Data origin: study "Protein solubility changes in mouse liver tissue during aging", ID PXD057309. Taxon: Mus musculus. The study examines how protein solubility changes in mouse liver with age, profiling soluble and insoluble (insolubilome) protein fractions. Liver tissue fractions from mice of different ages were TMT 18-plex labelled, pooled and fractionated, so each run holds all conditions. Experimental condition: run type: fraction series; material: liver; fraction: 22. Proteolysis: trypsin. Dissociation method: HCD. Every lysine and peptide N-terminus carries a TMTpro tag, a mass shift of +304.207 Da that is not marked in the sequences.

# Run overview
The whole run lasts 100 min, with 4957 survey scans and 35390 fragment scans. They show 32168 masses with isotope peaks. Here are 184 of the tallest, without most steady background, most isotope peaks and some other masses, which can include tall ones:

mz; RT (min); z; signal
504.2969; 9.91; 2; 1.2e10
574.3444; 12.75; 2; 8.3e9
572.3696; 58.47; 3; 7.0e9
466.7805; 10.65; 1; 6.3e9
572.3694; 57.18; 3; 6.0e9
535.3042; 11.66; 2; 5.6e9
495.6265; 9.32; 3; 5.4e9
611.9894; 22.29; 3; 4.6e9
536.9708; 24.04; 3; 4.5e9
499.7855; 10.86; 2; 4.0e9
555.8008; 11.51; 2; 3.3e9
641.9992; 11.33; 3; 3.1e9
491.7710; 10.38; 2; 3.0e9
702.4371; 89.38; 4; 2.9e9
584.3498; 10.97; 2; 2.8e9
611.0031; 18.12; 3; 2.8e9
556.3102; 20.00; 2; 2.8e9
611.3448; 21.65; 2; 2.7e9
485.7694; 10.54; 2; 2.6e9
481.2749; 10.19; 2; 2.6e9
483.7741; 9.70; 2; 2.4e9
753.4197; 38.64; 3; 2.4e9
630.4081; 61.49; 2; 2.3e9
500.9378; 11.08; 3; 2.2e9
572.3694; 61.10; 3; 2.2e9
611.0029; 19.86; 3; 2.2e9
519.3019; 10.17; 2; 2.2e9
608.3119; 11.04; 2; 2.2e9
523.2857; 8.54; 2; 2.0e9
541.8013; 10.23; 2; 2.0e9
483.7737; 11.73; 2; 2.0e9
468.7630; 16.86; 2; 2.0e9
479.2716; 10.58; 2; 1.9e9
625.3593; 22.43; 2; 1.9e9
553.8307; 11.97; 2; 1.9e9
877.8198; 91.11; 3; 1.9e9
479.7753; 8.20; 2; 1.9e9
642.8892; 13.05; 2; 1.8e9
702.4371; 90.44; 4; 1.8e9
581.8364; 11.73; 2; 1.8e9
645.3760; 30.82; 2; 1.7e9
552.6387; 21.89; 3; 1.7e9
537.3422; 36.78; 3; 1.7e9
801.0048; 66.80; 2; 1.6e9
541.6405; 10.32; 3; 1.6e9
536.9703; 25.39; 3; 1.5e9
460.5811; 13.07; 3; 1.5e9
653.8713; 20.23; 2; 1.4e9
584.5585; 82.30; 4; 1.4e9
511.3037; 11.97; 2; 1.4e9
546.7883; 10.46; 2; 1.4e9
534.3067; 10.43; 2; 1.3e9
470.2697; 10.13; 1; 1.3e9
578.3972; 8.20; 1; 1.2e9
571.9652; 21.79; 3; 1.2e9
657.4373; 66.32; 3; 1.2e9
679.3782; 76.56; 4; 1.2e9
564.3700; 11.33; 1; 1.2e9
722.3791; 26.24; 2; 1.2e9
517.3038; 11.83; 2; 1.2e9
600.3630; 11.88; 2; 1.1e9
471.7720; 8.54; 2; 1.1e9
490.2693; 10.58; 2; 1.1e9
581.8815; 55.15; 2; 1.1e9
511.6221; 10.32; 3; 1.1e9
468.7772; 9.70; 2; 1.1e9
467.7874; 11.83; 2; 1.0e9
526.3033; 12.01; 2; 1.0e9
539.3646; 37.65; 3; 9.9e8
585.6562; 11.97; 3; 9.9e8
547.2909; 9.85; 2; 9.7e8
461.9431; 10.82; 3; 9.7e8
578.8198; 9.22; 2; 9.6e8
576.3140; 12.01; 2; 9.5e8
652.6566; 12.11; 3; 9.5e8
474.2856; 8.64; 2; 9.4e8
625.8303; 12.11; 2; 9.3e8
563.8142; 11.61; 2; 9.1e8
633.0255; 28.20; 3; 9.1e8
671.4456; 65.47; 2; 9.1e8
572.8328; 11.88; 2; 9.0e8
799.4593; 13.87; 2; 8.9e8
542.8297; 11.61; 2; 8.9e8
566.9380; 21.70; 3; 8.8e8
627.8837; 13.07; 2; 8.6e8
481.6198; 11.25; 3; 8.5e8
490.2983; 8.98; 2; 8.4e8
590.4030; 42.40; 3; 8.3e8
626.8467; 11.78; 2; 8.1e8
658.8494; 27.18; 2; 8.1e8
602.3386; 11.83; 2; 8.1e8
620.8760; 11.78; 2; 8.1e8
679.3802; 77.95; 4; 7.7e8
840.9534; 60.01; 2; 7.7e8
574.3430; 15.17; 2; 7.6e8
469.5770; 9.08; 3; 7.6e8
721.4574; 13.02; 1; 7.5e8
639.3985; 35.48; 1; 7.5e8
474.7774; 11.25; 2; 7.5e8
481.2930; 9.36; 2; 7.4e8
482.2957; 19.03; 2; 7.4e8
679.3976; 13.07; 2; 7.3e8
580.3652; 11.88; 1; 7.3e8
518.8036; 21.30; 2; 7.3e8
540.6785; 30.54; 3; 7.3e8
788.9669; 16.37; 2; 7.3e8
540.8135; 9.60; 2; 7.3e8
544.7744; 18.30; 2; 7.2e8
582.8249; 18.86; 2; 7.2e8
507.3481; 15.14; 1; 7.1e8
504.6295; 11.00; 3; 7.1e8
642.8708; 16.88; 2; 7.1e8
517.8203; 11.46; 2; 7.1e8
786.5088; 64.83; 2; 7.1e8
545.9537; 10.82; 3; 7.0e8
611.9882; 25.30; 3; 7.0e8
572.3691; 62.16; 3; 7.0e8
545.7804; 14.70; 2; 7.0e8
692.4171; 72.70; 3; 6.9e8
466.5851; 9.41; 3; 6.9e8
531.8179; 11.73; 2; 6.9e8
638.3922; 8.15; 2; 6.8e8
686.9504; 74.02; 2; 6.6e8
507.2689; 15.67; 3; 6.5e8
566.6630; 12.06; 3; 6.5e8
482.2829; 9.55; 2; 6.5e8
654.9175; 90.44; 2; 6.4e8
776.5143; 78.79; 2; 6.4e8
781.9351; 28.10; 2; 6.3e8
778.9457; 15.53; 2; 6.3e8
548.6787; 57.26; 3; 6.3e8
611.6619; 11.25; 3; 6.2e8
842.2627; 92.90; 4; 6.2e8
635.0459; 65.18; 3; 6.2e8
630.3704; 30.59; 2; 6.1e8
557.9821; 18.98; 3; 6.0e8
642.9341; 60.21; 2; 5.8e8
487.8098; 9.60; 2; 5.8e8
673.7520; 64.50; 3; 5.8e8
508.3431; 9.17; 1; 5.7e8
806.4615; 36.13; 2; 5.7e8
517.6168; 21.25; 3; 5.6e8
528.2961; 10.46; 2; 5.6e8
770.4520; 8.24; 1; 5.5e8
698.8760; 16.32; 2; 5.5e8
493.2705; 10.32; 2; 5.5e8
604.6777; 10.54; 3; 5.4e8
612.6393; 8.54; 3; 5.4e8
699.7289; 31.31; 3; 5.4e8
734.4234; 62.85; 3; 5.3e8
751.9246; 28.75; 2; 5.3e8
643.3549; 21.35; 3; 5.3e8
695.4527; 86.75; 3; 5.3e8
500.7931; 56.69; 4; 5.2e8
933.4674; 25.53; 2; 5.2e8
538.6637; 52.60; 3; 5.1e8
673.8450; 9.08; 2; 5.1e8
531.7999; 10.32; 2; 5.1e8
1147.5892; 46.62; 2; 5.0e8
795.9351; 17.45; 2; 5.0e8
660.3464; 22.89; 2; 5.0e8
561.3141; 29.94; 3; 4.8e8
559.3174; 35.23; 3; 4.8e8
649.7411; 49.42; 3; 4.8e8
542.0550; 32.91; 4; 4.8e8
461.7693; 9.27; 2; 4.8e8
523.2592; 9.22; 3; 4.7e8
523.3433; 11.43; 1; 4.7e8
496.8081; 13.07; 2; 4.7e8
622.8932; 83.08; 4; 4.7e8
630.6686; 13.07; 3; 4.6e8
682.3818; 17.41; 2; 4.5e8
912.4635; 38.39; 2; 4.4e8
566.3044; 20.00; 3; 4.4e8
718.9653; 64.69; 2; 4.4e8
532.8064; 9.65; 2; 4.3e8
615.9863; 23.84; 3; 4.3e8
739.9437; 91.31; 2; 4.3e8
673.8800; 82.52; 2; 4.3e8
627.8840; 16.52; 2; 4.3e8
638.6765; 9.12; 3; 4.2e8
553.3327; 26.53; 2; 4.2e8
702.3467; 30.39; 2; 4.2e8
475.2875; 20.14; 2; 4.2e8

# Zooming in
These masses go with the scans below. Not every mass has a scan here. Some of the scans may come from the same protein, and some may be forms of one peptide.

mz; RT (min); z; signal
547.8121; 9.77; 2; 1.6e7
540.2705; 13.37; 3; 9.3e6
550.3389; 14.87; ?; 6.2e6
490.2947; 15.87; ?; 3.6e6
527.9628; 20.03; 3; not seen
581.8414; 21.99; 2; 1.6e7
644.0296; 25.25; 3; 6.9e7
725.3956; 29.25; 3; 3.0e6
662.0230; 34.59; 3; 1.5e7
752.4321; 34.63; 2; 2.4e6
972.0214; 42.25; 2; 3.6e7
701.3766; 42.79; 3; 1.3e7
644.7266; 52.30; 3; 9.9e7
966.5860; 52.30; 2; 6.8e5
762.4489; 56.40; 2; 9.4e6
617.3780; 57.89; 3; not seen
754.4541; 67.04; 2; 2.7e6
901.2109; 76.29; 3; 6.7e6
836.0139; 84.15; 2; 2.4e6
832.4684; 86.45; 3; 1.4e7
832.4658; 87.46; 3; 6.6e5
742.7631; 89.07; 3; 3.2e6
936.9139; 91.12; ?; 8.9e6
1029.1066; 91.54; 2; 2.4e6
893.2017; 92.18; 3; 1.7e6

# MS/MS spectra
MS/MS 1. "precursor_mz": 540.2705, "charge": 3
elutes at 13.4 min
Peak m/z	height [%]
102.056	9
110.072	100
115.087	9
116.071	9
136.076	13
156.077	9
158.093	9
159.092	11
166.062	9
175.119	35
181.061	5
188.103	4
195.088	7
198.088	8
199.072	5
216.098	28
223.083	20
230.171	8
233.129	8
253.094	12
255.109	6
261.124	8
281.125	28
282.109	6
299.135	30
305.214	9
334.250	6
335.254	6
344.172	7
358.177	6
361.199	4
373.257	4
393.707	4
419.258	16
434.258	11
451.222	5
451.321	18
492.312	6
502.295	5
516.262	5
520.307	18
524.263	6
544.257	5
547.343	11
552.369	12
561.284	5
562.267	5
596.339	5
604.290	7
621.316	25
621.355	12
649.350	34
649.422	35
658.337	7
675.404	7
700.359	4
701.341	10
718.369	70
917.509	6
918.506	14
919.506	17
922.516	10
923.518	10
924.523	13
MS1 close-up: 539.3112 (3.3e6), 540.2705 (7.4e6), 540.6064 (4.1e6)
Best hit: NTEHDPPYWR
Reliability: firm, 99%
Protein: Mannosyl-oligosaccharide glucosidase (Mogs, Q80UM7)
Identified fragments: 102.056 [imm(E)], 110.072 [imm(H)], 136.076 [imm(Y)], 158.093 [y1-17], 159.092 [imm(W)], 175.119 [y1], 233.129 [int. PY-28], 253.094 [int. HD], 261.124 [int. PY], 305.214 [whole tag], 344.172 [y2-17], 358.177 [int. PPY], 361.199 [y2], 393.707 [b4^2], 419.258 [b1], 451.222 [b5^2], 492.312 [a2], 502.295 [b2-18], 520.307 [b2], 524.263 [y3], 544.257 [int. PPYW], 604.290 [y4-17], 621.316 [y4], 621.355 [a3], 649.350 [b3], 701.341 [y5-17], 718.369 [y5]

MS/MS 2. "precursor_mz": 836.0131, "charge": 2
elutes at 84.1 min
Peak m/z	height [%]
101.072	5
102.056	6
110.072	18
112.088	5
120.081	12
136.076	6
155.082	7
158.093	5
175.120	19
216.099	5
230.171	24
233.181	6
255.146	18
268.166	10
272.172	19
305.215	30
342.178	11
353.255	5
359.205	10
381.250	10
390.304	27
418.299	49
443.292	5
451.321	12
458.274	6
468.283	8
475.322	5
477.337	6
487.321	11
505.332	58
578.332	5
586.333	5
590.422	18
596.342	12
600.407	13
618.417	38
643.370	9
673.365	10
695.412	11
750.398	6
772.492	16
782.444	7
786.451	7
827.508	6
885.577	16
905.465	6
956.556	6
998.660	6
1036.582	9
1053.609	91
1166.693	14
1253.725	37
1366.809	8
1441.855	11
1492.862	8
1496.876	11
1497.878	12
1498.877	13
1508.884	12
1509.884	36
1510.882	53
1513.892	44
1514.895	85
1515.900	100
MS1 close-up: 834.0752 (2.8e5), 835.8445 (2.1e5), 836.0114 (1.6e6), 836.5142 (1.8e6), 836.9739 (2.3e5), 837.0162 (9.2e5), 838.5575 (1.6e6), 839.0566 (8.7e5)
Best hit: LSLPGLLSQVSPR
Reliability: firm, 99%
Protein: Alsin (Als2, Q920R0)
Identified fragments: 101.072 [imm(Q)], 112.088 [imm(R-17)], 155.082 [int. PG], 158.093 [y1-17], 175.120 [y1], 216.099 [int. SQ], 255.146 [y2-17], 268.166 [int. LPG], 272.172 [y2], 305.215 [whole tag], 342.178 [y3-17], 359.205 [y3], 381.250 [int. LPGL], 390.304 [a1], 418.299 [b1], 458.274 [y4], 468.283 [int. PGLLS], 477.337 [a2], 487.321 [b2-18], 505.332 [b2], 586.333 [y5], 590.422 [a3], 596.342 [int. PGLLSQ], 600.407 [b3-18], 618.417 [b3], 673.365 [y6], 772.492 [b5], 786.451 [y7], 885.577 [b6], 956.556 [y9], 998.660 [b7], 1036.582 [y10-17], 1053.609 [y10], 1166.693 [y11], 1253.725 [y12]

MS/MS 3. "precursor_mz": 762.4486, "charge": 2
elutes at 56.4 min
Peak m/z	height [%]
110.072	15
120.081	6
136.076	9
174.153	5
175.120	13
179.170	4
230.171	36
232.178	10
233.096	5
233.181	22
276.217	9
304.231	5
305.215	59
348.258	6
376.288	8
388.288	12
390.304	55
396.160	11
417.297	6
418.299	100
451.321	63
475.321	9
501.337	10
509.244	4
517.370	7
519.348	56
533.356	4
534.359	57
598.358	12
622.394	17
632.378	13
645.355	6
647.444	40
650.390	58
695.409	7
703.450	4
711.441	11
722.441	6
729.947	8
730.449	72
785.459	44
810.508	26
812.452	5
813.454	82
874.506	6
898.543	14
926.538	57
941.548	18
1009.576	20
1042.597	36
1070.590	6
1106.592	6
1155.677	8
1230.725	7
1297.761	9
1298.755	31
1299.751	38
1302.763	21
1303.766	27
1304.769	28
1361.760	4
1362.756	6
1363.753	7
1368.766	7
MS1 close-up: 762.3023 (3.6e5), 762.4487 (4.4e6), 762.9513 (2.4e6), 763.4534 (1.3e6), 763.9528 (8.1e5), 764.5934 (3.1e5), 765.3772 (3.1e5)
Best hit: ITMYLM[+15.9949]K
Reliability: firm, 99%
Protein: Sulfide:quinone oxidoreductase, mitochondrial (Sqor, Q9R112)
Identified fragments: 136.076 [imm(Y)], 233.096 [int. TM], 305.215 [whole tag], 390.304 [a1], 396.160 [int. TMY], 418.299 [b1], 451.321 [y1], 501.337 [b2-18], 509.244 [int. TMYL], 519.348 [b2], 534.359 [y2-64], 598.358 [y2], 622.394 [a3], 632.378 [b3-18], 647.444 [y3-64], 650.390 [b3], 711.441 [y3], 730.449 [p-64^2], 785.459 [a4], 810.508 [y4-64], 813.454 [b4], 874.506 [y4], 898.543 [a5], 926.538 [b5], 941.548 [y5-64], 1009.576 [b6-64], 1042.597 [y6-64], 1106.592 [y6]

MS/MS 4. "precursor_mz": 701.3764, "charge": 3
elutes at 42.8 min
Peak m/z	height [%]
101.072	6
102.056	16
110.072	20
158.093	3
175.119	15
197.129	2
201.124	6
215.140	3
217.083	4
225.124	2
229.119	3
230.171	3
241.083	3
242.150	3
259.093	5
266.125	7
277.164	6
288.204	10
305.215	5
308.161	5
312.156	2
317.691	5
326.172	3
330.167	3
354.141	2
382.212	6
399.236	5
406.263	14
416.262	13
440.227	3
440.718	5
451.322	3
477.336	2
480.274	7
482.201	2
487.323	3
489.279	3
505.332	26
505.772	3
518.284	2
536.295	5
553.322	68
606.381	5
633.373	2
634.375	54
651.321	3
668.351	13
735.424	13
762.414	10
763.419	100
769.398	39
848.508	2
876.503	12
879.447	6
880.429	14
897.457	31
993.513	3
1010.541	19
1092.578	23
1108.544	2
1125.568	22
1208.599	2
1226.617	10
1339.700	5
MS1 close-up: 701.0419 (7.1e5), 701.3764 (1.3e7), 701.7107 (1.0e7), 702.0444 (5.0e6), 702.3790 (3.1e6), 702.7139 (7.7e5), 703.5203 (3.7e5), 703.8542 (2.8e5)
Best hit: TVEELTDLQTDHQLR
Reliability: firm, 99%
Protein: Cilia- and flagella-associated protein 418 (Cfap418, Q3UJP5)
Identified fragments: 101.072 [imm(Q)], 102.056 [imm(E)], 110.072 [imm(H)], 158.093 [y1-17], 175.119 [y1], 197.129 [int. LT-18], 201.124 [int. VE-28], 215.140 [int. LT], 217.083 [int. TD], 229.119 [int. VE], 241.083 [int. EE-18], 242.150 [int. LQ], 259.093 [int. EE], 266.125 [int. HQ], 277.164 [y4^2], 288.204 [y2], 305.215 [whole tag], 312.156 [int. LTD-18], 330.167 [int. LTD], 354.141 [int. TDH], 399.236 [y3-17], 406.263 [b1], 416.262 [y3], 440.227 [y7-18^2], 440.718 [y7-17^2], 477.336 [a2], 482.201 [int. QTDH], 487.323 [b2-18], 505.332 [b2], 505.772 [y8^2], 536.295 [y4-17], 553.322 [y4], 606.381 [a3], 634.375 [b3], 651.321 [y5-17], 668.351 [y5], 735.424 [a4], 763.419 [b4], 769.398 [y6], 848.508 [a5], 876.503 [b5], 879.447 [y7-18], 880.429 [y7-17], 897.457 [y7], 993.513 [y8-17], 1010.541 [y8], 1092.578 [b7], 1108.544 [y9-17], 1125.568 [y9], 1208.599 [y10-18], 1226.617 [y10], 1339.700 [y11]

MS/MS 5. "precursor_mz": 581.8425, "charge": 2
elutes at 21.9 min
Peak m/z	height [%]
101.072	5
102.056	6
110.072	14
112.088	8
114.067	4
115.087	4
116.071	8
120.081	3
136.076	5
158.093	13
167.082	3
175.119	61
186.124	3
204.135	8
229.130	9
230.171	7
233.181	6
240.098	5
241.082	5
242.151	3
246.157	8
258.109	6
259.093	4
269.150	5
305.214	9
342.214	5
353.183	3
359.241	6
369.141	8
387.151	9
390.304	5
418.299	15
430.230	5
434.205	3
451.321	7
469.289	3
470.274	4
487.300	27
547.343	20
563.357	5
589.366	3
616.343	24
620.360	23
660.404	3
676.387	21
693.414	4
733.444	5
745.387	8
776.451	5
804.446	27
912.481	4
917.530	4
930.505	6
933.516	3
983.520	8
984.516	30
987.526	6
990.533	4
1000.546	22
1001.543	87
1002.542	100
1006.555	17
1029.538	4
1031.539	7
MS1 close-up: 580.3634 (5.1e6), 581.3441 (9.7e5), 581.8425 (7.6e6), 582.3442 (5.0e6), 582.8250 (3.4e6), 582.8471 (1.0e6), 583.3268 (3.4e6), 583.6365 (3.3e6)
Best hit: LEEQLAR
Reliability: firm, 99%
Protein: DNA topoisomerase I, mitochondrial (Top1mt, Q8R4U6)
Identified fragments: 101.072 [imm(Q)], 102.056 [imm(E)], 112.088 [imm(R-17)], 158.093 [y1-17], 175.119 [y1], 229.130 [y2-17], 246.157 [y2], 305.214 [whole tag], 342.214 [y3-17], 359.241 [y3], 369.141 [int. EEQ-18], 387.151 [int. EEQ], 390.304 [a1], 418.299 [b1], 469.289 [y4-18], 470.274 [y4-17], 487.300 [y4], 547.343 [b2], 616.343 [y5], 676.387 [b3], 745.387 [y6], 776.451 [a4], 804.446 [b4], 917.530 [b5]

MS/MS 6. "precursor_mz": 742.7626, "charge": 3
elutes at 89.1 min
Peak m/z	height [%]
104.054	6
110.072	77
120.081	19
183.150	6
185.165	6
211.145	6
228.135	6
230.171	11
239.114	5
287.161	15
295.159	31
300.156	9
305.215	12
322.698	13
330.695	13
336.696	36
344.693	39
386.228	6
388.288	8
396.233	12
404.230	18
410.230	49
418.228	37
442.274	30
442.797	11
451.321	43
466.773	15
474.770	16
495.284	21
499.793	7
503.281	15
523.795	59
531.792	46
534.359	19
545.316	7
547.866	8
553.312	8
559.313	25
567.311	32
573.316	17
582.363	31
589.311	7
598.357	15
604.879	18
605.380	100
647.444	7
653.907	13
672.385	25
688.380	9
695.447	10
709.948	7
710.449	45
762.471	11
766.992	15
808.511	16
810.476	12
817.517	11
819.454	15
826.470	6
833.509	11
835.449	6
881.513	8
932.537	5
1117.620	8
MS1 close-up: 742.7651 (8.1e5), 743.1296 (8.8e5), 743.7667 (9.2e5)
Best hit: HM[+15.9949]VFLGGAVLADIMK
Reliability: fair, 75%
Next best: HMVFLGGAVLADIM[+15.9949]K (speculative, 25%)
Protein: Actin-related protein 2 (Actr2, P61161)
Identified fragments, assuming the first: 104.054 [imm(M)], 110.072 [imm(H)], 120.081 [imm(F)], 228.135 [int. LGG], 295.159 [b2^2], 300.156 [int. LAD], 305.215 [whole tag], 344.693 [b3^2], 418.228 [b4^2], 442.274 [b1], 451.321 [y1], 474.770 [b5^2], 503.281 [b6^2], 531.792 [b7^2], 567.311 [b8^2], 582.363 [y2], 589.311 [b2], 688.380 [b3], 695.447 [y3], 810.476 [y4], 835.449 [b4], 881.513 [y5]

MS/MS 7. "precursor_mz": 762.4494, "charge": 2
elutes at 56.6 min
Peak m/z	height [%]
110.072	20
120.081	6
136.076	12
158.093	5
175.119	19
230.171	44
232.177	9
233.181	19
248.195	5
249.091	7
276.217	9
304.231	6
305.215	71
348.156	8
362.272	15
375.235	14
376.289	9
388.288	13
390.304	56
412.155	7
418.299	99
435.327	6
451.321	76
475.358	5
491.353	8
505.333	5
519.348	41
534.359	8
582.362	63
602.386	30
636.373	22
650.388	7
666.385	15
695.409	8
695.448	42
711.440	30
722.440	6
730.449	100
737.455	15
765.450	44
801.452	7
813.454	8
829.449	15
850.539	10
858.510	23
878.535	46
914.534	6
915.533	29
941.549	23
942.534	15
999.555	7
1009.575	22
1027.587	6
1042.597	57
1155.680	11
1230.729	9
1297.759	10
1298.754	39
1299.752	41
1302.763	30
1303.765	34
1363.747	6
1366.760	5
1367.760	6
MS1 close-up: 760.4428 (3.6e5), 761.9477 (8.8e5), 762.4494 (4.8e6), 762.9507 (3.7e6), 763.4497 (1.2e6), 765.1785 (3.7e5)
The same precursor as scan 3 and at about the same time. A modification may sit on another residue here, which would move the fragments between the two sites. Recurring here: scan 3's b1, b2 and y1.
Best hit: ITM[+15.9949]YLMK
Reliability: firm, 99%
Protein: Sulfide:quinone oxidoreductase, mitochondrial (Sqor, Q9R112)
Identified fragments: 136.076 [imm(Y)], 305.215 [whole tag], 390.304 [a1], 412.155 [int. TM[+15.9949]Y], 418.299 [b1], 451.321 [y1], 491.353 [a2], 519.348 [b2], 582.362 [y2], 602.386 [b3-64], 666.385 [b3], 695.448 [y3], 730.449 [p-64^2], 765.450 [b4-64], 801.452 [a4], 829.449 [b4], 858.510 [y4], 878.535 [b5-64], 914.534 [a5], 941.549 [y5-64], 942.534 [b5], 1009.575 [b6-64], 1042.597 [y6-64]

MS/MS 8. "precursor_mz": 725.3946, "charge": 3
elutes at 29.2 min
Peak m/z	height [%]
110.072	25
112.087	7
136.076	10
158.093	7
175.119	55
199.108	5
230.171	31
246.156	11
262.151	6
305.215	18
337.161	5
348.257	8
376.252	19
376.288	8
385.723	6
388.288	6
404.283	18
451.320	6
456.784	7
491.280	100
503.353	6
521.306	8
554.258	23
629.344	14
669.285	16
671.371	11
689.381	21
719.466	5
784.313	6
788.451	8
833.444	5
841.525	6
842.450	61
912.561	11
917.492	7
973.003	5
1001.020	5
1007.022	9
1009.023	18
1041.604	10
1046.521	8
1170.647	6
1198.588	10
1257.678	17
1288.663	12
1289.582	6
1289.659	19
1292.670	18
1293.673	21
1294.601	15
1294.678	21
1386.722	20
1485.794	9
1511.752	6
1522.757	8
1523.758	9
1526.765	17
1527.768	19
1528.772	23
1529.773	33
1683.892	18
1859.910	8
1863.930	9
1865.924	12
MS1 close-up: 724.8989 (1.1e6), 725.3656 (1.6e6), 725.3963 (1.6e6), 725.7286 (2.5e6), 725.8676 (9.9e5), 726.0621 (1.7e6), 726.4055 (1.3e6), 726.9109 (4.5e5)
Best hit: ADPTVESEEAFKSR
Reliability: firm, 99%
Protein: Mortality factor 4-like protein 2 (Morf4l2, Q9R0Q4)
Identified fragments: 112.087 [imm(R-17)], 158.093 [y1-17], 175.119 [y1], 199.108 [int. PT], 262.151 [y2], 305.215 [whole tag], 348.257 [a1], 376.252 [b1], 456.784 [y5^2], 491.280 [b2], 521.306 [y6^2], 629.344 [y8^2], 671.371 [b4-18], 689.381 [b4], 788.451 [b5], 833.444 [y12-18^2], 841.525 [y4], 842.450 [y12^2], 912.561 [y5], 917.492 [b6], 1041.604 [y6], 1170.647 [y7], 1257.678 [y8], 1386.722 [y9], 1485.794 [y10], 1683.892 [y12]

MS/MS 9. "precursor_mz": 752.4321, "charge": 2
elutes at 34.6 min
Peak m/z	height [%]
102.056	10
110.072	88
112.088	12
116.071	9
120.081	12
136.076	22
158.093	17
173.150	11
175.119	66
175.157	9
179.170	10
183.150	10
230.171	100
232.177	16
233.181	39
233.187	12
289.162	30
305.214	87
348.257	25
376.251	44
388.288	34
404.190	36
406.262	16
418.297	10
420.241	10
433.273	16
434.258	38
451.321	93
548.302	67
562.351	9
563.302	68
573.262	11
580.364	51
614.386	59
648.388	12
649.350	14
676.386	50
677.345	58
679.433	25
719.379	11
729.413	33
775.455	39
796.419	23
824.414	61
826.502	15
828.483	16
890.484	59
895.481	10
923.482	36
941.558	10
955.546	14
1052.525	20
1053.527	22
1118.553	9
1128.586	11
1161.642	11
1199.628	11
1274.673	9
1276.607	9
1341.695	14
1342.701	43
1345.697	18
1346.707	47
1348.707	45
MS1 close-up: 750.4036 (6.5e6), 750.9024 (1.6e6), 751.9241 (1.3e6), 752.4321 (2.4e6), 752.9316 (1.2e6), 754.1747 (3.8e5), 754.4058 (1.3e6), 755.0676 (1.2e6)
Best hit: AGDEFVEK via the M+1 peak
Reliability: good, 90%
Protein: Hydroxyacyl-coenzyme A dehydrogenase, mitochondrial (Hadh, Q61425)
Identified fragments: 102.056 [imm(E)], 120.081 [imm(F)], 305.214 [whole tag], 348.257 [a1], 376.251 [b1], 433.273 [b2], 451.321 [y1], 548.302 [b3], 562.351 [y2-18], 580.364 [y2], 649.350 [a4], 677.345 [b4], 679.433 [y3], 796.419 [a5], 824.414 [b5], 826.502 [y4], 923.482 [b6], 955.546 [y5], 1052.525 [b7], 1053.527 [b7 isotope]

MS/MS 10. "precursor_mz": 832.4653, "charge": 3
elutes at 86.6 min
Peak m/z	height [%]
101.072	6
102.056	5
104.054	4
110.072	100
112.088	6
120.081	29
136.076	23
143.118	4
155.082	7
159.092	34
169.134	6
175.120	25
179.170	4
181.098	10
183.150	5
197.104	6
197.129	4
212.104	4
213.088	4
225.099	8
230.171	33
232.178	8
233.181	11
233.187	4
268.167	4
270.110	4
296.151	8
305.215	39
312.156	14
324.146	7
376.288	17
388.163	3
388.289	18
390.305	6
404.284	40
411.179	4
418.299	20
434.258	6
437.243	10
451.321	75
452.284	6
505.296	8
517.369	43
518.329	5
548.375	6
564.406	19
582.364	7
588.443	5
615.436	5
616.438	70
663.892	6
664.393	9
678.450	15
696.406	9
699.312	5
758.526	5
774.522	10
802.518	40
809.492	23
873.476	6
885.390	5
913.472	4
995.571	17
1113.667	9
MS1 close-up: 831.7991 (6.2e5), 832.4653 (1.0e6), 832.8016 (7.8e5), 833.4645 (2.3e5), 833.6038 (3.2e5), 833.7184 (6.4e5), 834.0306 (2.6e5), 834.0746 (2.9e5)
Best hit: VLVWPVDYSHWMNIK
Reliability: firm, 99%
Protein: UDP-glucuronosyltransferase (Ugt2b36, Q3UEP4)
Identified fragments: 104.054 [imm(M)], 110.072 [imm(H)], 136.076 [imm(Y)], 159.092 [imm(W)], 169.134 [int. PV-28], 197.104 [int. SH-28], 197.129 [int. PV], 225.099 [int. SH], 296.151 [int. HW-28], 305.215 [whole tag], 312.156 [int. PVD], 324.146 [int. HW], 376.288 [a1], 388.163 [int. YSH], 404.284 [b1], 411.179 [int. SHW], 451.321 [y1], 517.369 [b2], 564.406 [y2], 588.443 [a3], 616.438 [b3], 678.450 [y3], 699.312 [int. PVDYSH], 774.522 [a4], 802.518 [b4], 809.492 [y4], 995.571 [y5], 1113.667 [b7]

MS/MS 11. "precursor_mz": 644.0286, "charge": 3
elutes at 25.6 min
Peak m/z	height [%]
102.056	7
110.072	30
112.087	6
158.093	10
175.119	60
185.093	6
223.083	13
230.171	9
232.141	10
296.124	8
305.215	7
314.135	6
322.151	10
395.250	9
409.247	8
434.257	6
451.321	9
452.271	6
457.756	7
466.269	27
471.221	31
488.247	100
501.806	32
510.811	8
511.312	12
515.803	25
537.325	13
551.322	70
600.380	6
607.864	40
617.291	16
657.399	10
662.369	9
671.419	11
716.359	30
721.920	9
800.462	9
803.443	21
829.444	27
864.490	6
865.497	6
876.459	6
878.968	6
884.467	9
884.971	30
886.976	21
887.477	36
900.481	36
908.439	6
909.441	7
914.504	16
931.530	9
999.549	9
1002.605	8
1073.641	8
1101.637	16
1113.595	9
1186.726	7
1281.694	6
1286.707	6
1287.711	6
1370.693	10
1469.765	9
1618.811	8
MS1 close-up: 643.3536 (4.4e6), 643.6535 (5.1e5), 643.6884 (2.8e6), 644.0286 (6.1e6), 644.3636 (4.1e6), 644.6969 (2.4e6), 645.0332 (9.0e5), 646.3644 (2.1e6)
Best hit: RVGAENVAIVEPSER
Reliability: firm, 99%
Protein: Sulfide:quinone oxidoreductase, mitochondrial (Sqor, Q9R112)
Identified fragments: 102.056 [imm(E)], 112.087 [imm(R-17)], 158.093 [y1-17], 175.119 [y1], 185.093 [int. PS], 296.124 [int. EPS-18], 305.215 [whole tag], 314.135 [int. EPS], 409.247 [b5^2], 457.756 [b6-17^2], 466.269 [b6^2], 471.221 [y4-17], 488.247 [y4], 515.803 [b7^2], 551.322 [b8^2], 600.380 [b3-17], 607.864 [b9^2], 617.291 [y5], 657.399 [b10^2], 671.419 [b4-17], 716.359 [y6], 721.920 [b11^2], 800.462 [b5-17], 829.444 [y7], 900.481 [y8], 914.504 [b6-17], 931.530 [b6], 999.549 [y9], 1073.641 [a8], 1101.637 [b8], 1113.595 [y10], 1370.693 [y13], 1469.765 [y14]

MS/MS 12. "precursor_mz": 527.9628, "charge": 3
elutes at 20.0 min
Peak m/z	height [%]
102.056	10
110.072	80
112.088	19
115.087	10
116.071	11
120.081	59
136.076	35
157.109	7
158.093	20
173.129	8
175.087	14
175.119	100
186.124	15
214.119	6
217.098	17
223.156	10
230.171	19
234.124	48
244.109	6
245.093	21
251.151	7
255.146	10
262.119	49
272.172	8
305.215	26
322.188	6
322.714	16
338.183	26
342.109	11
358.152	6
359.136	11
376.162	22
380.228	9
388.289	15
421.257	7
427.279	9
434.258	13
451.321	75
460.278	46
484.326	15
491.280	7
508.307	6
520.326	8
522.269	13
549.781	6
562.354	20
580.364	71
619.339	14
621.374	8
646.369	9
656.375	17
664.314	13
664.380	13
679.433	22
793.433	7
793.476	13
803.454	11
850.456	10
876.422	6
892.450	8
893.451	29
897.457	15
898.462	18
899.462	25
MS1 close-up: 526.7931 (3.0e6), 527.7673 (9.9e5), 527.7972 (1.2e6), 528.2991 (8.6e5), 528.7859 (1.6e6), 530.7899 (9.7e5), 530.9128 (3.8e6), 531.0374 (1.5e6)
Best hit: EGQLGHGDVLPR
Reliability: firm, 99%
Protein: Alsin (Als2, Q920R0)
Identified fragments: 102.056 [imm(E)], 110.072 [imm(H)], 112.088 [imm(R-17)], 157.109 [y1-18], 158.093 [y1-17], 175.119 [y1], 255.146 [y2-17], 272.172 [y2], 305.215 [whole tag], 434.258 [b1], 484.326 [y4], 491.280 [b2], 549.781 [b8^2], 619.339 [b3], 656.375 [y6], 793.433 [y7], 850.456 [y8]

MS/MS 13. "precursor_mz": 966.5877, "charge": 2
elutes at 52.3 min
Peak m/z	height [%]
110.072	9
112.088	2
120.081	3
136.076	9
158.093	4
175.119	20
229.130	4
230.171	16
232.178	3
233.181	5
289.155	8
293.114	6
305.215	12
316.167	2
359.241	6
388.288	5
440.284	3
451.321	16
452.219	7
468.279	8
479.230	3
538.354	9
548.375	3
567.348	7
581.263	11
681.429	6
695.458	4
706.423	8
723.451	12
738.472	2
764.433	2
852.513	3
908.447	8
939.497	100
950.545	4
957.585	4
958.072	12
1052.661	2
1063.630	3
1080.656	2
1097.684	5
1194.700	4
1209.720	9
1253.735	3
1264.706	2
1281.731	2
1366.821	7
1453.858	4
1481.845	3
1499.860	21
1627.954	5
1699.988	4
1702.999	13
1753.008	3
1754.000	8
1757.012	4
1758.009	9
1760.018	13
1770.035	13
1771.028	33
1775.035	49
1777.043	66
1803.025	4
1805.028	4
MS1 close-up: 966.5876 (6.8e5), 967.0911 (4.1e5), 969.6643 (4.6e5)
Best hit: YVRPFLNSISK
Reliability: firm, 99%
Protein: 26S proteasome non-ATPase regulatory subunit 11 (Psmd11, Q8BG32)
Identified fragments: 112.088 [imm(R-17)], 120.081 [imm(F)], 136.076 [imm(Y)], 305.215 [whole tag], 440.284 [a1], 451.321 [y1], 468.279 [b1], 538.354 [y2], 567.348 [b2], 695.458 [a3], 706.423 [b3-17], 723.451 [b3], 738.472 [y4], 852.513 [y5], 950.545 [b5-17], 957.585 [p-18^2], 958.072 [p-17^2], 1052.661 [a6], 1063.630 [b6-17], 1080.656 [b6], 1194.700 [b7], 1209.720 [y8], 1253.735 [a8], 1264.706 [b8-17], 1281.731 [b8], 1453.858 [a10], 1481.845 [b10]

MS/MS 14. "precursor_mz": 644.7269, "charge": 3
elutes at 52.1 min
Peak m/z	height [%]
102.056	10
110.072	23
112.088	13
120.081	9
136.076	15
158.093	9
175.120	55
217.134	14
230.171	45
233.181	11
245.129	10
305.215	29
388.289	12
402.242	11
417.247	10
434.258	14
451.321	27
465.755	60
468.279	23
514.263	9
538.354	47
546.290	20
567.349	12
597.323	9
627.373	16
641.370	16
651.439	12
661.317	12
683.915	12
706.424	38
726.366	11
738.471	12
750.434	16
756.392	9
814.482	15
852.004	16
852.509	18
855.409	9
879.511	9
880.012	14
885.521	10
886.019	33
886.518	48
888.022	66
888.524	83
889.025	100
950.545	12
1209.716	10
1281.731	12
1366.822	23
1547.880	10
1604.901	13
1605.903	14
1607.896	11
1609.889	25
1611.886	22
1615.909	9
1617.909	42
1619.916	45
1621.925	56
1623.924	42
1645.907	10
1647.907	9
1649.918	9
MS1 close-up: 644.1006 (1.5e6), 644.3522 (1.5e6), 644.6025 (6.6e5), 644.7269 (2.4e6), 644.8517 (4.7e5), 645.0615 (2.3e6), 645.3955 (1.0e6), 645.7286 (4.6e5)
The same neutral mass as scan 13, at another charge and at about the same time. The peaks in common include scan 13's b1, b2, b8, y1, y2, y4, y5 and y8.
Best hit: YVRPFLNSISK
Reliability: firm, 99%
Protein: 26S proteasome non-ATPase regulatory subunit 11 (Psmd11, Q8BG32)
Identified fragments: 112.088 [imm(R-17)], 120.081 [imm(F)], 136.076 [imm(Y)], 305.215 [whole tag], 402.242 [b4-17^2], 451.321 [y1], 468.279 [b1], 538.354 [y2], 567.349 [b2], 641.370 [b8^2], 651.439 [y3], 706.424 [b3-17], 738.471 [y4], 852.509 [y5], 950.545 [b5-17], 1209.716 [y8], 1281.731 [b8]

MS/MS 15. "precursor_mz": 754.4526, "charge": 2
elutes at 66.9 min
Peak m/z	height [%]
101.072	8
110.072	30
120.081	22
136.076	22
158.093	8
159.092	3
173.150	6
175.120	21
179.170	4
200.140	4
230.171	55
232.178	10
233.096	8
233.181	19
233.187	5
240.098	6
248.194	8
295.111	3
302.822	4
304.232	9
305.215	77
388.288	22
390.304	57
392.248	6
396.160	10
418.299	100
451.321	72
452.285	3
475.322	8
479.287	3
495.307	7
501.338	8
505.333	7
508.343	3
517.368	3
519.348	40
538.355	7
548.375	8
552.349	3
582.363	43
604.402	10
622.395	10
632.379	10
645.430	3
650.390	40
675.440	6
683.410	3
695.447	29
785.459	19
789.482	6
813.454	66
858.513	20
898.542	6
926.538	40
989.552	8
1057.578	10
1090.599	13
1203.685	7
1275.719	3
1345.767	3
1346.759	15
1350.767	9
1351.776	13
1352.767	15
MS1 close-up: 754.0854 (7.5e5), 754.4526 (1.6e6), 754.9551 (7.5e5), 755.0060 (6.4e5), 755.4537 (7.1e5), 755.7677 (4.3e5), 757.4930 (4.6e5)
Compared with scan 3, the neutral mass is about 15.99 Da lighter. Recurring here: scan 3's b1, b2, b3, b4, b5 and y1. Moved by the same mass: scan 3's y2 to 582.363, y3 to 695.447, y4 to 858.513, y6 to 1090.599.
Best hit: ITMYLMK
Reliability: firm, 99%
Protein: Sulfide:quinone oxidoreductase, mitochondrial (Sqor, Q9R112)
Identified fragments: 136.076 [imm(Y)], 233.096 [int. TM], 295.111 [int. MY], 305.215 [whole tag], 390.304 [a1], 396.160 [int. TMY], 418.299 [b1], 451.321 [y1], 501.338 [b2-18], 519.348 [b2], 582.363 [y2], 622.395 [a3], 632.379 [b3-18], 650.390 [b3], 695.447 [y3], 785.459 [a4], 813.454 [b4], 858.513 [y4], 898.542 [a5], 926.538 [b5], 989.552 [y5], 1057.578 [b6], 1090.599 [y6]

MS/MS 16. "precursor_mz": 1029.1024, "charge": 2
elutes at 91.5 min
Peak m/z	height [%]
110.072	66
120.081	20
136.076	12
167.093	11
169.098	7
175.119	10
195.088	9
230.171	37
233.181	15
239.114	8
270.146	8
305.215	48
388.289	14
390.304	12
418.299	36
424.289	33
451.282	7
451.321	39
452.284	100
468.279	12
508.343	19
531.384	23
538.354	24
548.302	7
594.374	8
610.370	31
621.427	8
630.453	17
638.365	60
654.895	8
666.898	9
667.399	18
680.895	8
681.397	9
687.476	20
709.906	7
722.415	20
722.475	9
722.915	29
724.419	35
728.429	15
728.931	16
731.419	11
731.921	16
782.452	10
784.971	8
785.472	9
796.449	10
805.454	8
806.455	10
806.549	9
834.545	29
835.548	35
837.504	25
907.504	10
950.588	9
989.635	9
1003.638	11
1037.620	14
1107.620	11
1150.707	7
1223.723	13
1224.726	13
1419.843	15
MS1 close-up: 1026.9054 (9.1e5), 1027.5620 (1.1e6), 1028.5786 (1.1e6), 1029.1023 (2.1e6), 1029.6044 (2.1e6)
Best hit: FWPATLSILGESK
Reliability: firm, 99%
Protein: Alsin (Als2, Q920R0)
Identified fragments: 120.081 [imm(F)], 270.146 [int. PAT], 305.215 [whole tag], 424.289 [a1], 451.321 [y1], 452.284 [b1], 538.354 [y2], 610.370 [a2], 638.365 [b2], 667.399 [y3], 724.419 [y4], 806.455 [b4], 837.504 [y5], 907.504 [b5], 950.588 [y6], 1037.620 [y7], 1107.620 [b7], 1150.707 [y8], 1419.843 [y11]

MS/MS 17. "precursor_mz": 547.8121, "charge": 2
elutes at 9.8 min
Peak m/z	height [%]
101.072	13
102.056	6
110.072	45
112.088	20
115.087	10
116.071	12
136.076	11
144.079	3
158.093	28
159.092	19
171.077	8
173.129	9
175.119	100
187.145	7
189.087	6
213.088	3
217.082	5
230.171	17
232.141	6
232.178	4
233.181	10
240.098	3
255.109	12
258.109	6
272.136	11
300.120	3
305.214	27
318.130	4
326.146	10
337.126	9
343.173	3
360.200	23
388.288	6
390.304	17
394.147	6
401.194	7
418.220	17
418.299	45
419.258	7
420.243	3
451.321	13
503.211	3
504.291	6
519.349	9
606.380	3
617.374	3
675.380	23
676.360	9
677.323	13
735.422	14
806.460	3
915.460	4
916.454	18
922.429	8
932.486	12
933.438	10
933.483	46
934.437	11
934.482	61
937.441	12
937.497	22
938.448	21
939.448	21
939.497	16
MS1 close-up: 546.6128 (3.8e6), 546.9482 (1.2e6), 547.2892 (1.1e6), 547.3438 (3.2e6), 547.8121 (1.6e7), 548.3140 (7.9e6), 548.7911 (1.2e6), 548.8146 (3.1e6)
Best hit: ISTEANR
Reliability: good, 95%
Protein: Protein XRP2 (Rp2, Q9EPK2)
Identified fragments: 102.056 [imm(E)], 112.088 [imm(R-17)], 158.093 [y1-17], 175.119 [y1], 272.136 [y2-17], 300.120 [int. STE-18], 305.214 [whole tag], 318.130 [int. STE], 343.173 [y3-17], 360.200 [y3], 390.304 [a1], 418.299 [b1], 606.380 [b3], 677.323 [y6], 735.422 [b4], 806.460 [b5]

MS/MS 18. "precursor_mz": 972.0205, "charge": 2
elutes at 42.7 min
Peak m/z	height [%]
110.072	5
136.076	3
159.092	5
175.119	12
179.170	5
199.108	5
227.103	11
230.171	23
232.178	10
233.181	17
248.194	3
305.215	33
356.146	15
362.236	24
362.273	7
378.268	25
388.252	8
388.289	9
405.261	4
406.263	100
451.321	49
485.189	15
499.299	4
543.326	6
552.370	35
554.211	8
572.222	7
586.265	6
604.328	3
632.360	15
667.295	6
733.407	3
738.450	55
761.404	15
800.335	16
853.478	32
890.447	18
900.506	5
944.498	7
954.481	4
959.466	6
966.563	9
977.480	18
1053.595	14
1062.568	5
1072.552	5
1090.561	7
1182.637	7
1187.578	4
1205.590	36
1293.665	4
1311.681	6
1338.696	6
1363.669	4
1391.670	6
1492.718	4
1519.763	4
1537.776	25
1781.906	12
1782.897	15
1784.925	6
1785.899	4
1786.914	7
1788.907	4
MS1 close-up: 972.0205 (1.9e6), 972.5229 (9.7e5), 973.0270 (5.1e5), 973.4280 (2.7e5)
Best hit: TPEEESIDWTK
Reliability: firm, 99%
Protein: Vesicular integral-membrane protein VIP36 (Lman2, Q9DBH5)
Identified fragments: 159.092 [imm(W)], 199.108 [int. PE-28], 227.103 [int. PE], 305.215 [whole tag], 356.146 [int. PEE], 378.268 [a1], 406.263 [b1], 451.321 [y1], 485.189 [int. PEEE], 552.370 [y2], 572.222 [int. PEEES], 632.360 [b3], 733.407 [a4], 738.450 [y3], 761.404 [b4], 853.478 [y4], 890.447 [b5], 959.466 [b6-18], 966.563 [y5], 977.480 [b6], 1053.595 [y6], 1062.568 [a7], 1072.552 [b7-18], 1090.561 [b7], 1182.637 [y7], 1187.578 [b8-18], 1205.590 [b8], 1293.665 [y8-18], 1311.681 [y8], 1363.669 [a9], 1391.670 [b9], 1492.718 [b10], 1519.763 [y10-18], 1537.776 [y10]

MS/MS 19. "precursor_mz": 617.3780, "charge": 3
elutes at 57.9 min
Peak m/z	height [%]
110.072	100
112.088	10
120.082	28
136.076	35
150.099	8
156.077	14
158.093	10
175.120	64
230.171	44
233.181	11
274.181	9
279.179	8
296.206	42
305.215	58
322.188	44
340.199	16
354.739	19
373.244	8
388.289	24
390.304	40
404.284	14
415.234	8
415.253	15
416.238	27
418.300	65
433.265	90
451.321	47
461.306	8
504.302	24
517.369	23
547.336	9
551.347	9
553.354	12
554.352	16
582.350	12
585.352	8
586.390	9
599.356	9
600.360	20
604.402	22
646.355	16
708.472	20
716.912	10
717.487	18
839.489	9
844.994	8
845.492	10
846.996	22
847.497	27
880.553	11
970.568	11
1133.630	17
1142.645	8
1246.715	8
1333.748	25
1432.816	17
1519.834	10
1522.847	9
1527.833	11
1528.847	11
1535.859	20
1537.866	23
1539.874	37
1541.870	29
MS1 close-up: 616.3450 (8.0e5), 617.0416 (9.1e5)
Best hit: LVSLYFDTKR
Reliability: firm, 99%
Protein: 26S proteasome non-ATPase regulatory subunit 11 (Psmd11, Q8BG32)
Identified fragments: 112.088 [imm(R-17)], 120.082 [imm(F)], 136.076 [imm(Y)], 158.093 [y1-17], 175.120 [y1], 305.215 [whole tag], 354.739 [y3^2], 390.304 [a1], 418.300 [b1], 517.369 [b2], 586.390 [b3-18], 604.402 [b3], 708.472 [y3], 716.912 [y9^2], 717.487 [b4], 880.553 [b5], 970.568 [y5], 1133.630 [y6], 1142.645 [b7], 1246.715 [y7], 1333.748 [y8], 1432.816 [y9]

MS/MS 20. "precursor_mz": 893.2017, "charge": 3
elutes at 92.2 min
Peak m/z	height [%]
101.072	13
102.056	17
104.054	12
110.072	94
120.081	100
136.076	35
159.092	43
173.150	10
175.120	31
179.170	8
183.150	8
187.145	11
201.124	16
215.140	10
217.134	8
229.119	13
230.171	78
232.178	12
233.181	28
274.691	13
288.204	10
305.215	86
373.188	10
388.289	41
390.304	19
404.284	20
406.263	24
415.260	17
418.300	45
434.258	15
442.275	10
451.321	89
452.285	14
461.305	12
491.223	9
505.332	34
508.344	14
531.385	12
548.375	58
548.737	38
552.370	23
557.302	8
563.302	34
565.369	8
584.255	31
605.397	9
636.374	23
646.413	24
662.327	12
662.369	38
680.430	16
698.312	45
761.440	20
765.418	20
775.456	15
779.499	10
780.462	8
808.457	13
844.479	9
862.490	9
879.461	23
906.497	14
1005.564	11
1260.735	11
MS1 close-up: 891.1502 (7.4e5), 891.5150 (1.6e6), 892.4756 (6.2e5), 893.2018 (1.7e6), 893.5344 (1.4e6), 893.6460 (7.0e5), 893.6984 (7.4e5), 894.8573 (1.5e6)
Best hit: LIDEMVGKGFSLVQTK
Reliability: firm, 99%
Protein: Protein XRP2 (Rp2, Q9EPK2)
Identified fragments: 101.072 [imm(Q)], 102.056 [imm(E)], 104.054 [imm(M)], 120.081 [imm(F)], 305.215 [whole tag], 390.304 [a1], 418.300 [b1], 451.321 [y1], 531.385 [b2], 552.370 [y2], 646.413 [b3], 680.430 [y3], 775.456 [b4], 779.499 [y4], 906.497 [b5], 1005.564 [b6]

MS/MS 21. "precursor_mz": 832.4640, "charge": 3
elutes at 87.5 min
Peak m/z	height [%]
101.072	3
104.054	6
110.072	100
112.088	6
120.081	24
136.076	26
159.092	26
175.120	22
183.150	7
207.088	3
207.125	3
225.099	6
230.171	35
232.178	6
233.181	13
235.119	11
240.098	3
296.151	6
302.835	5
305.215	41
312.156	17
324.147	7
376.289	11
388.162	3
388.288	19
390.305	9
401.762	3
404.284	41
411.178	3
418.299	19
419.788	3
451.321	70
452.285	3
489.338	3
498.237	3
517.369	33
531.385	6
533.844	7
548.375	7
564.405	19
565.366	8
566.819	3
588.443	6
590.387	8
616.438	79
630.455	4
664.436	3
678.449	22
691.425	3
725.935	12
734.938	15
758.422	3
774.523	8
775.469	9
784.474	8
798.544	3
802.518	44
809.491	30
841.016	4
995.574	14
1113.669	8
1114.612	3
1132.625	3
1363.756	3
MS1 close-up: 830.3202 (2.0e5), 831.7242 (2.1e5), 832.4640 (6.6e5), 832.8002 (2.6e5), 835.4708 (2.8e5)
The same precursor as scan 10. The peaks in common include scan 10's b3, b4, b7, y1, y2, y3, y4 and y5.
Best hit: VLVWPVDYSHWMNIK
Reliability: firm, 99%
Protein: UDP-glucuronosyltransferase (Ugt2b36, Q3UEP4)
Identified fragments: 104.054 [imm(M)], 110.072 [imm(H)], 136.076 [imm(Y)], 159.092 [imm(W)], 207.088 [int. SH-18], 225.099 [int. SH], 296.151 [int. HW-28], 305.215 [whole tag], 312.156 [int. PVD], 324.147 [int. HW], 376.289 [a1], 388.162 [int. YSH], 404.284 [b1], 411.178 [int. SHW], 451.321 [y1], 498.237 [int. WPVD], 517.369 [b2], 564.405 [y2], 566.819 [y6^2], 588.443 [a3], 616.438 [b3], 678.449 [y3], 774.523 [a4], 802.518 [b4], 809.491 [y4], 995.574 [y5], 1113.669 [b7], 1132.625 [y6], 1363.756 [b9]

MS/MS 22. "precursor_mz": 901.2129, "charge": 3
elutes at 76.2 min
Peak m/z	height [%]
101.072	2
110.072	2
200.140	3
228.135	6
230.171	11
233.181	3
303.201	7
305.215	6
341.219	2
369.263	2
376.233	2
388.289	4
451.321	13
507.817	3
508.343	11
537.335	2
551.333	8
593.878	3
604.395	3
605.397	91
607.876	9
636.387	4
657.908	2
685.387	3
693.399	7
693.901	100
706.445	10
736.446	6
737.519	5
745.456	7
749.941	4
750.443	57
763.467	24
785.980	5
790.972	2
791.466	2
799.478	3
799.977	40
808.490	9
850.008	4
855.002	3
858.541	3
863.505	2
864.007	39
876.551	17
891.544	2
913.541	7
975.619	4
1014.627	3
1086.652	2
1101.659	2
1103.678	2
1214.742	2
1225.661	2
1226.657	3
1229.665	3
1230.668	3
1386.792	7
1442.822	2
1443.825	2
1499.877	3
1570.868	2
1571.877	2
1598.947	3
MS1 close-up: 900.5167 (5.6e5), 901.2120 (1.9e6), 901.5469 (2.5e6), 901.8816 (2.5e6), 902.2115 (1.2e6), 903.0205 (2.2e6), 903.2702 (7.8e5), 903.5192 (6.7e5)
Best hit: KYNSLGDLVQVLGTPGK
Reliability: firm, 99%
Protein: NHL repeat-containing protein 3 (Nhlrc3, Q8CCH2)
Identified fragments: 101.072 [imm(Q)], 200.140 [int. VQ-28], 228.135 [int. VQ], 303.201 [y3^2], 305.215 [whole tag], 341.219 [int. LVQ], 369.263 [b1^2], 451.321 [y1], 507.817 [b3^2], 508.343 [y2], 551.333 [b4^2], 605.397 [y3], 607.876 [b5^2], 636.387 [b6^2], 685.387 [b7-17^2], 693.901 [b7^2], 706.445 [y4], 737.519 [b1], 745.456 [y5-18], 750.443 [b8^2], 763.467 [y5], 790.972 [b9-18^2], 791.466 [b9-17^2], 799.977 [b9^2], 855.002 [b10-18^2], 858.541 [y6-18], 864.007 [b10^2], 876.551 [y6], 913.541 [b11^2], 975.619 [y7], 1014.627 [b3], 1086.652 [y8-17], 1101.659 [b4], 1103.678 [y8], 1214.742 [b5], 1386.792 [b7], 1499.877 [b8], 1598.947 [b9]

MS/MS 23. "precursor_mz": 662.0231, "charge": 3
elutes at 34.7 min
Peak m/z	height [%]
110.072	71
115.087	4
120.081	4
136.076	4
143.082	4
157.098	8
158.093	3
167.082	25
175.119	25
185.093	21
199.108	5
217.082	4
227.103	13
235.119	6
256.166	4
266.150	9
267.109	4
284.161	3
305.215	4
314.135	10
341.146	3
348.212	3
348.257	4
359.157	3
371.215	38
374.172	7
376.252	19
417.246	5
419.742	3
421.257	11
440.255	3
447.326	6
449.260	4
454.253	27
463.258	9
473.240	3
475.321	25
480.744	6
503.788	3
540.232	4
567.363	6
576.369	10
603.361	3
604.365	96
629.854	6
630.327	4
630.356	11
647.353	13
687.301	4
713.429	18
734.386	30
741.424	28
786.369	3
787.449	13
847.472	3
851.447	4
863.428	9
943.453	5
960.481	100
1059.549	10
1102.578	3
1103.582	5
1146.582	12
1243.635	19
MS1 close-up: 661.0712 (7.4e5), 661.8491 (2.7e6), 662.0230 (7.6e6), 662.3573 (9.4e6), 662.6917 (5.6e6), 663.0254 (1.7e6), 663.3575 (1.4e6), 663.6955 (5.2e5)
Best hit: AVEHPSVPESPEFVR
Reliability: firm, 99%
Protein: StAR-related lipid transfer protein 7, mitochondrial (Stard7, Q8R1R3)
Identified fragments: 110.072 [imm(H)], 120.081 [imm(F)], 157.098 [int. PS-28], 158.093 [y1-17], 167.082 [int. PS-18], 175.119 [y1], 185.093 [int. PS], 199.108 [int. PE-28], 217.082 [int. ES], 227.103 [int. PE], 235.119 [int. HP], 266.150 [int. PSV-18], 267.109 [int. EH], 284.161 [int. PSV], 305.215 [whole tag], 314.135 [int. PES], 348.257 [a1], 371.215 [b4^2], 374.172 [int. PEF], 376.252 [b1], 419.742 [b5^2], 421.257 [y3], 447.326 [a2], 454.253 [b6-18^2], 463.258 [b6^2], 473.240 [int. PEFV], 475.321 [b2], 480.744 [y8^2], 503.788 [b7-18^2], 540.232 [int. PESPE], 576.369 [a3], 604.365 [b3], 630.327 [y5-17], 647.353 [y5], 687.301 [int. PESPEF], 713.429 [a4], 734.386 [y6], 741.424 [b4], 863.428 [y7], 943.453 [y8-17], 960.481 [y8], 1059.549 [y9], 1146.582 [y10], 1243.635 [y11]

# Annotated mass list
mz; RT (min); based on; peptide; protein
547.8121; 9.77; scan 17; ISTEANR; Rp2
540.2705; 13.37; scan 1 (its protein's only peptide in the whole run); NTEHDPPYWR; Mogs (rests on one peptide)
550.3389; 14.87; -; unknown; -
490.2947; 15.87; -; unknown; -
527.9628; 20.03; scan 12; EGQLGHGDVLPR; Als2
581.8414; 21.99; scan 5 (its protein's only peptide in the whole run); LEEQLAR; Top1mt (rests on one peptide)
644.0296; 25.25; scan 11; RVGAENVAIVEPSER; Sqor
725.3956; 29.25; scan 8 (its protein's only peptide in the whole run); ADPTVESEEAFKSR; Morf4l2 (rests on one peptide)
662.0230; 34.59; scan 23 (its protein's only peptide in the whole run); AVEHPSVPESPEFVR; Stard7 (rests on one peptide)
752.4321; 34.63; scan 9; AGDEFVEK via the M+1 peak; Hadh
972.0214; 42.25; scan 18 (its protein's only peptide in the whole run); TPEEESIDWTK; Lman2 (rests on one peptide)
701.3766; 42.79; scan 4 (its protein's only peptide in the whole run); TVEELTDLQTDHQLR; Cfap418 (rests on one peptide)
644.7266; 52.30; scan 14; YVRPFLNSISK; Psmd11
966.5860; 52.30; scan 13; YVRPFLNSISK; Psmd11
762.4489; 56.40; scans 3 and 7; ITMYLM[+15.9949]K; Sqor
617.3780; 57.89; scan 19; LVSLYFDTKR; Psmd11
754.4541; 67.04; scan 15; ITMYLMK; Sqor
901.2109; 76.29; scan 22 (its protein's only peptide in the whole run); KYNSLGDLVQVLGTPGK; Nhlrc3 (rests on one peptide)
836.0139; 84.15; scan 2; LSLPGLLSQVSPR; Als2
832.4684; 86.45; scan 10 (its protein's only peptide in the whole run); VLVWPVDYSHWMNIK; Ugt2b36 (rests on one peptide)
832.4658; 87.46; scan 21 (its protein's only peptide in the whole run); VLVWPVDYSHWMNIK; Ugt2b36 (rests on one peptide)
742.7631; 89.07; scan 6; HM[+15.9949]VFLGGAVLADIMK (site uncertain); Actr2
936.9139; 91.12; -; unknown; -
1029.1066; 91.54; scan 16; FWPATLSILGESK; Als2
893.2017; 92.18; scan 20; LIDEMVGKGFSLVQTK; Rp2

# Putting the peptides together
- Scans 2, 12 and 16: 3 peptides of Alsin (Als2, Q920R0). These scans cover residues 476-488, 530-541 and 1523-1535 of its 1651 residues.
- Scans 3, 7, 11 and 15: 2 peptides of Sulfide:quinone oxidoreductase, mitochondrial (Sqor, Q9R112). These scans cover residues 65-79 and 412-418 of its 450 residues.
- Scans 13, 14 and 19: 2 peptides of 26S proteasome non-ATPase regulatory subunit 11 (Psmd11, Q8BG32). These scans cover residues 72-82 and 133-142 of its 422 residues.
- Scans 17 and 20: 2 peptides of Protein XRP2 (Rp2, Q9EPK2). These scans cover residues 209-215 and 250-265 of its 347 residues.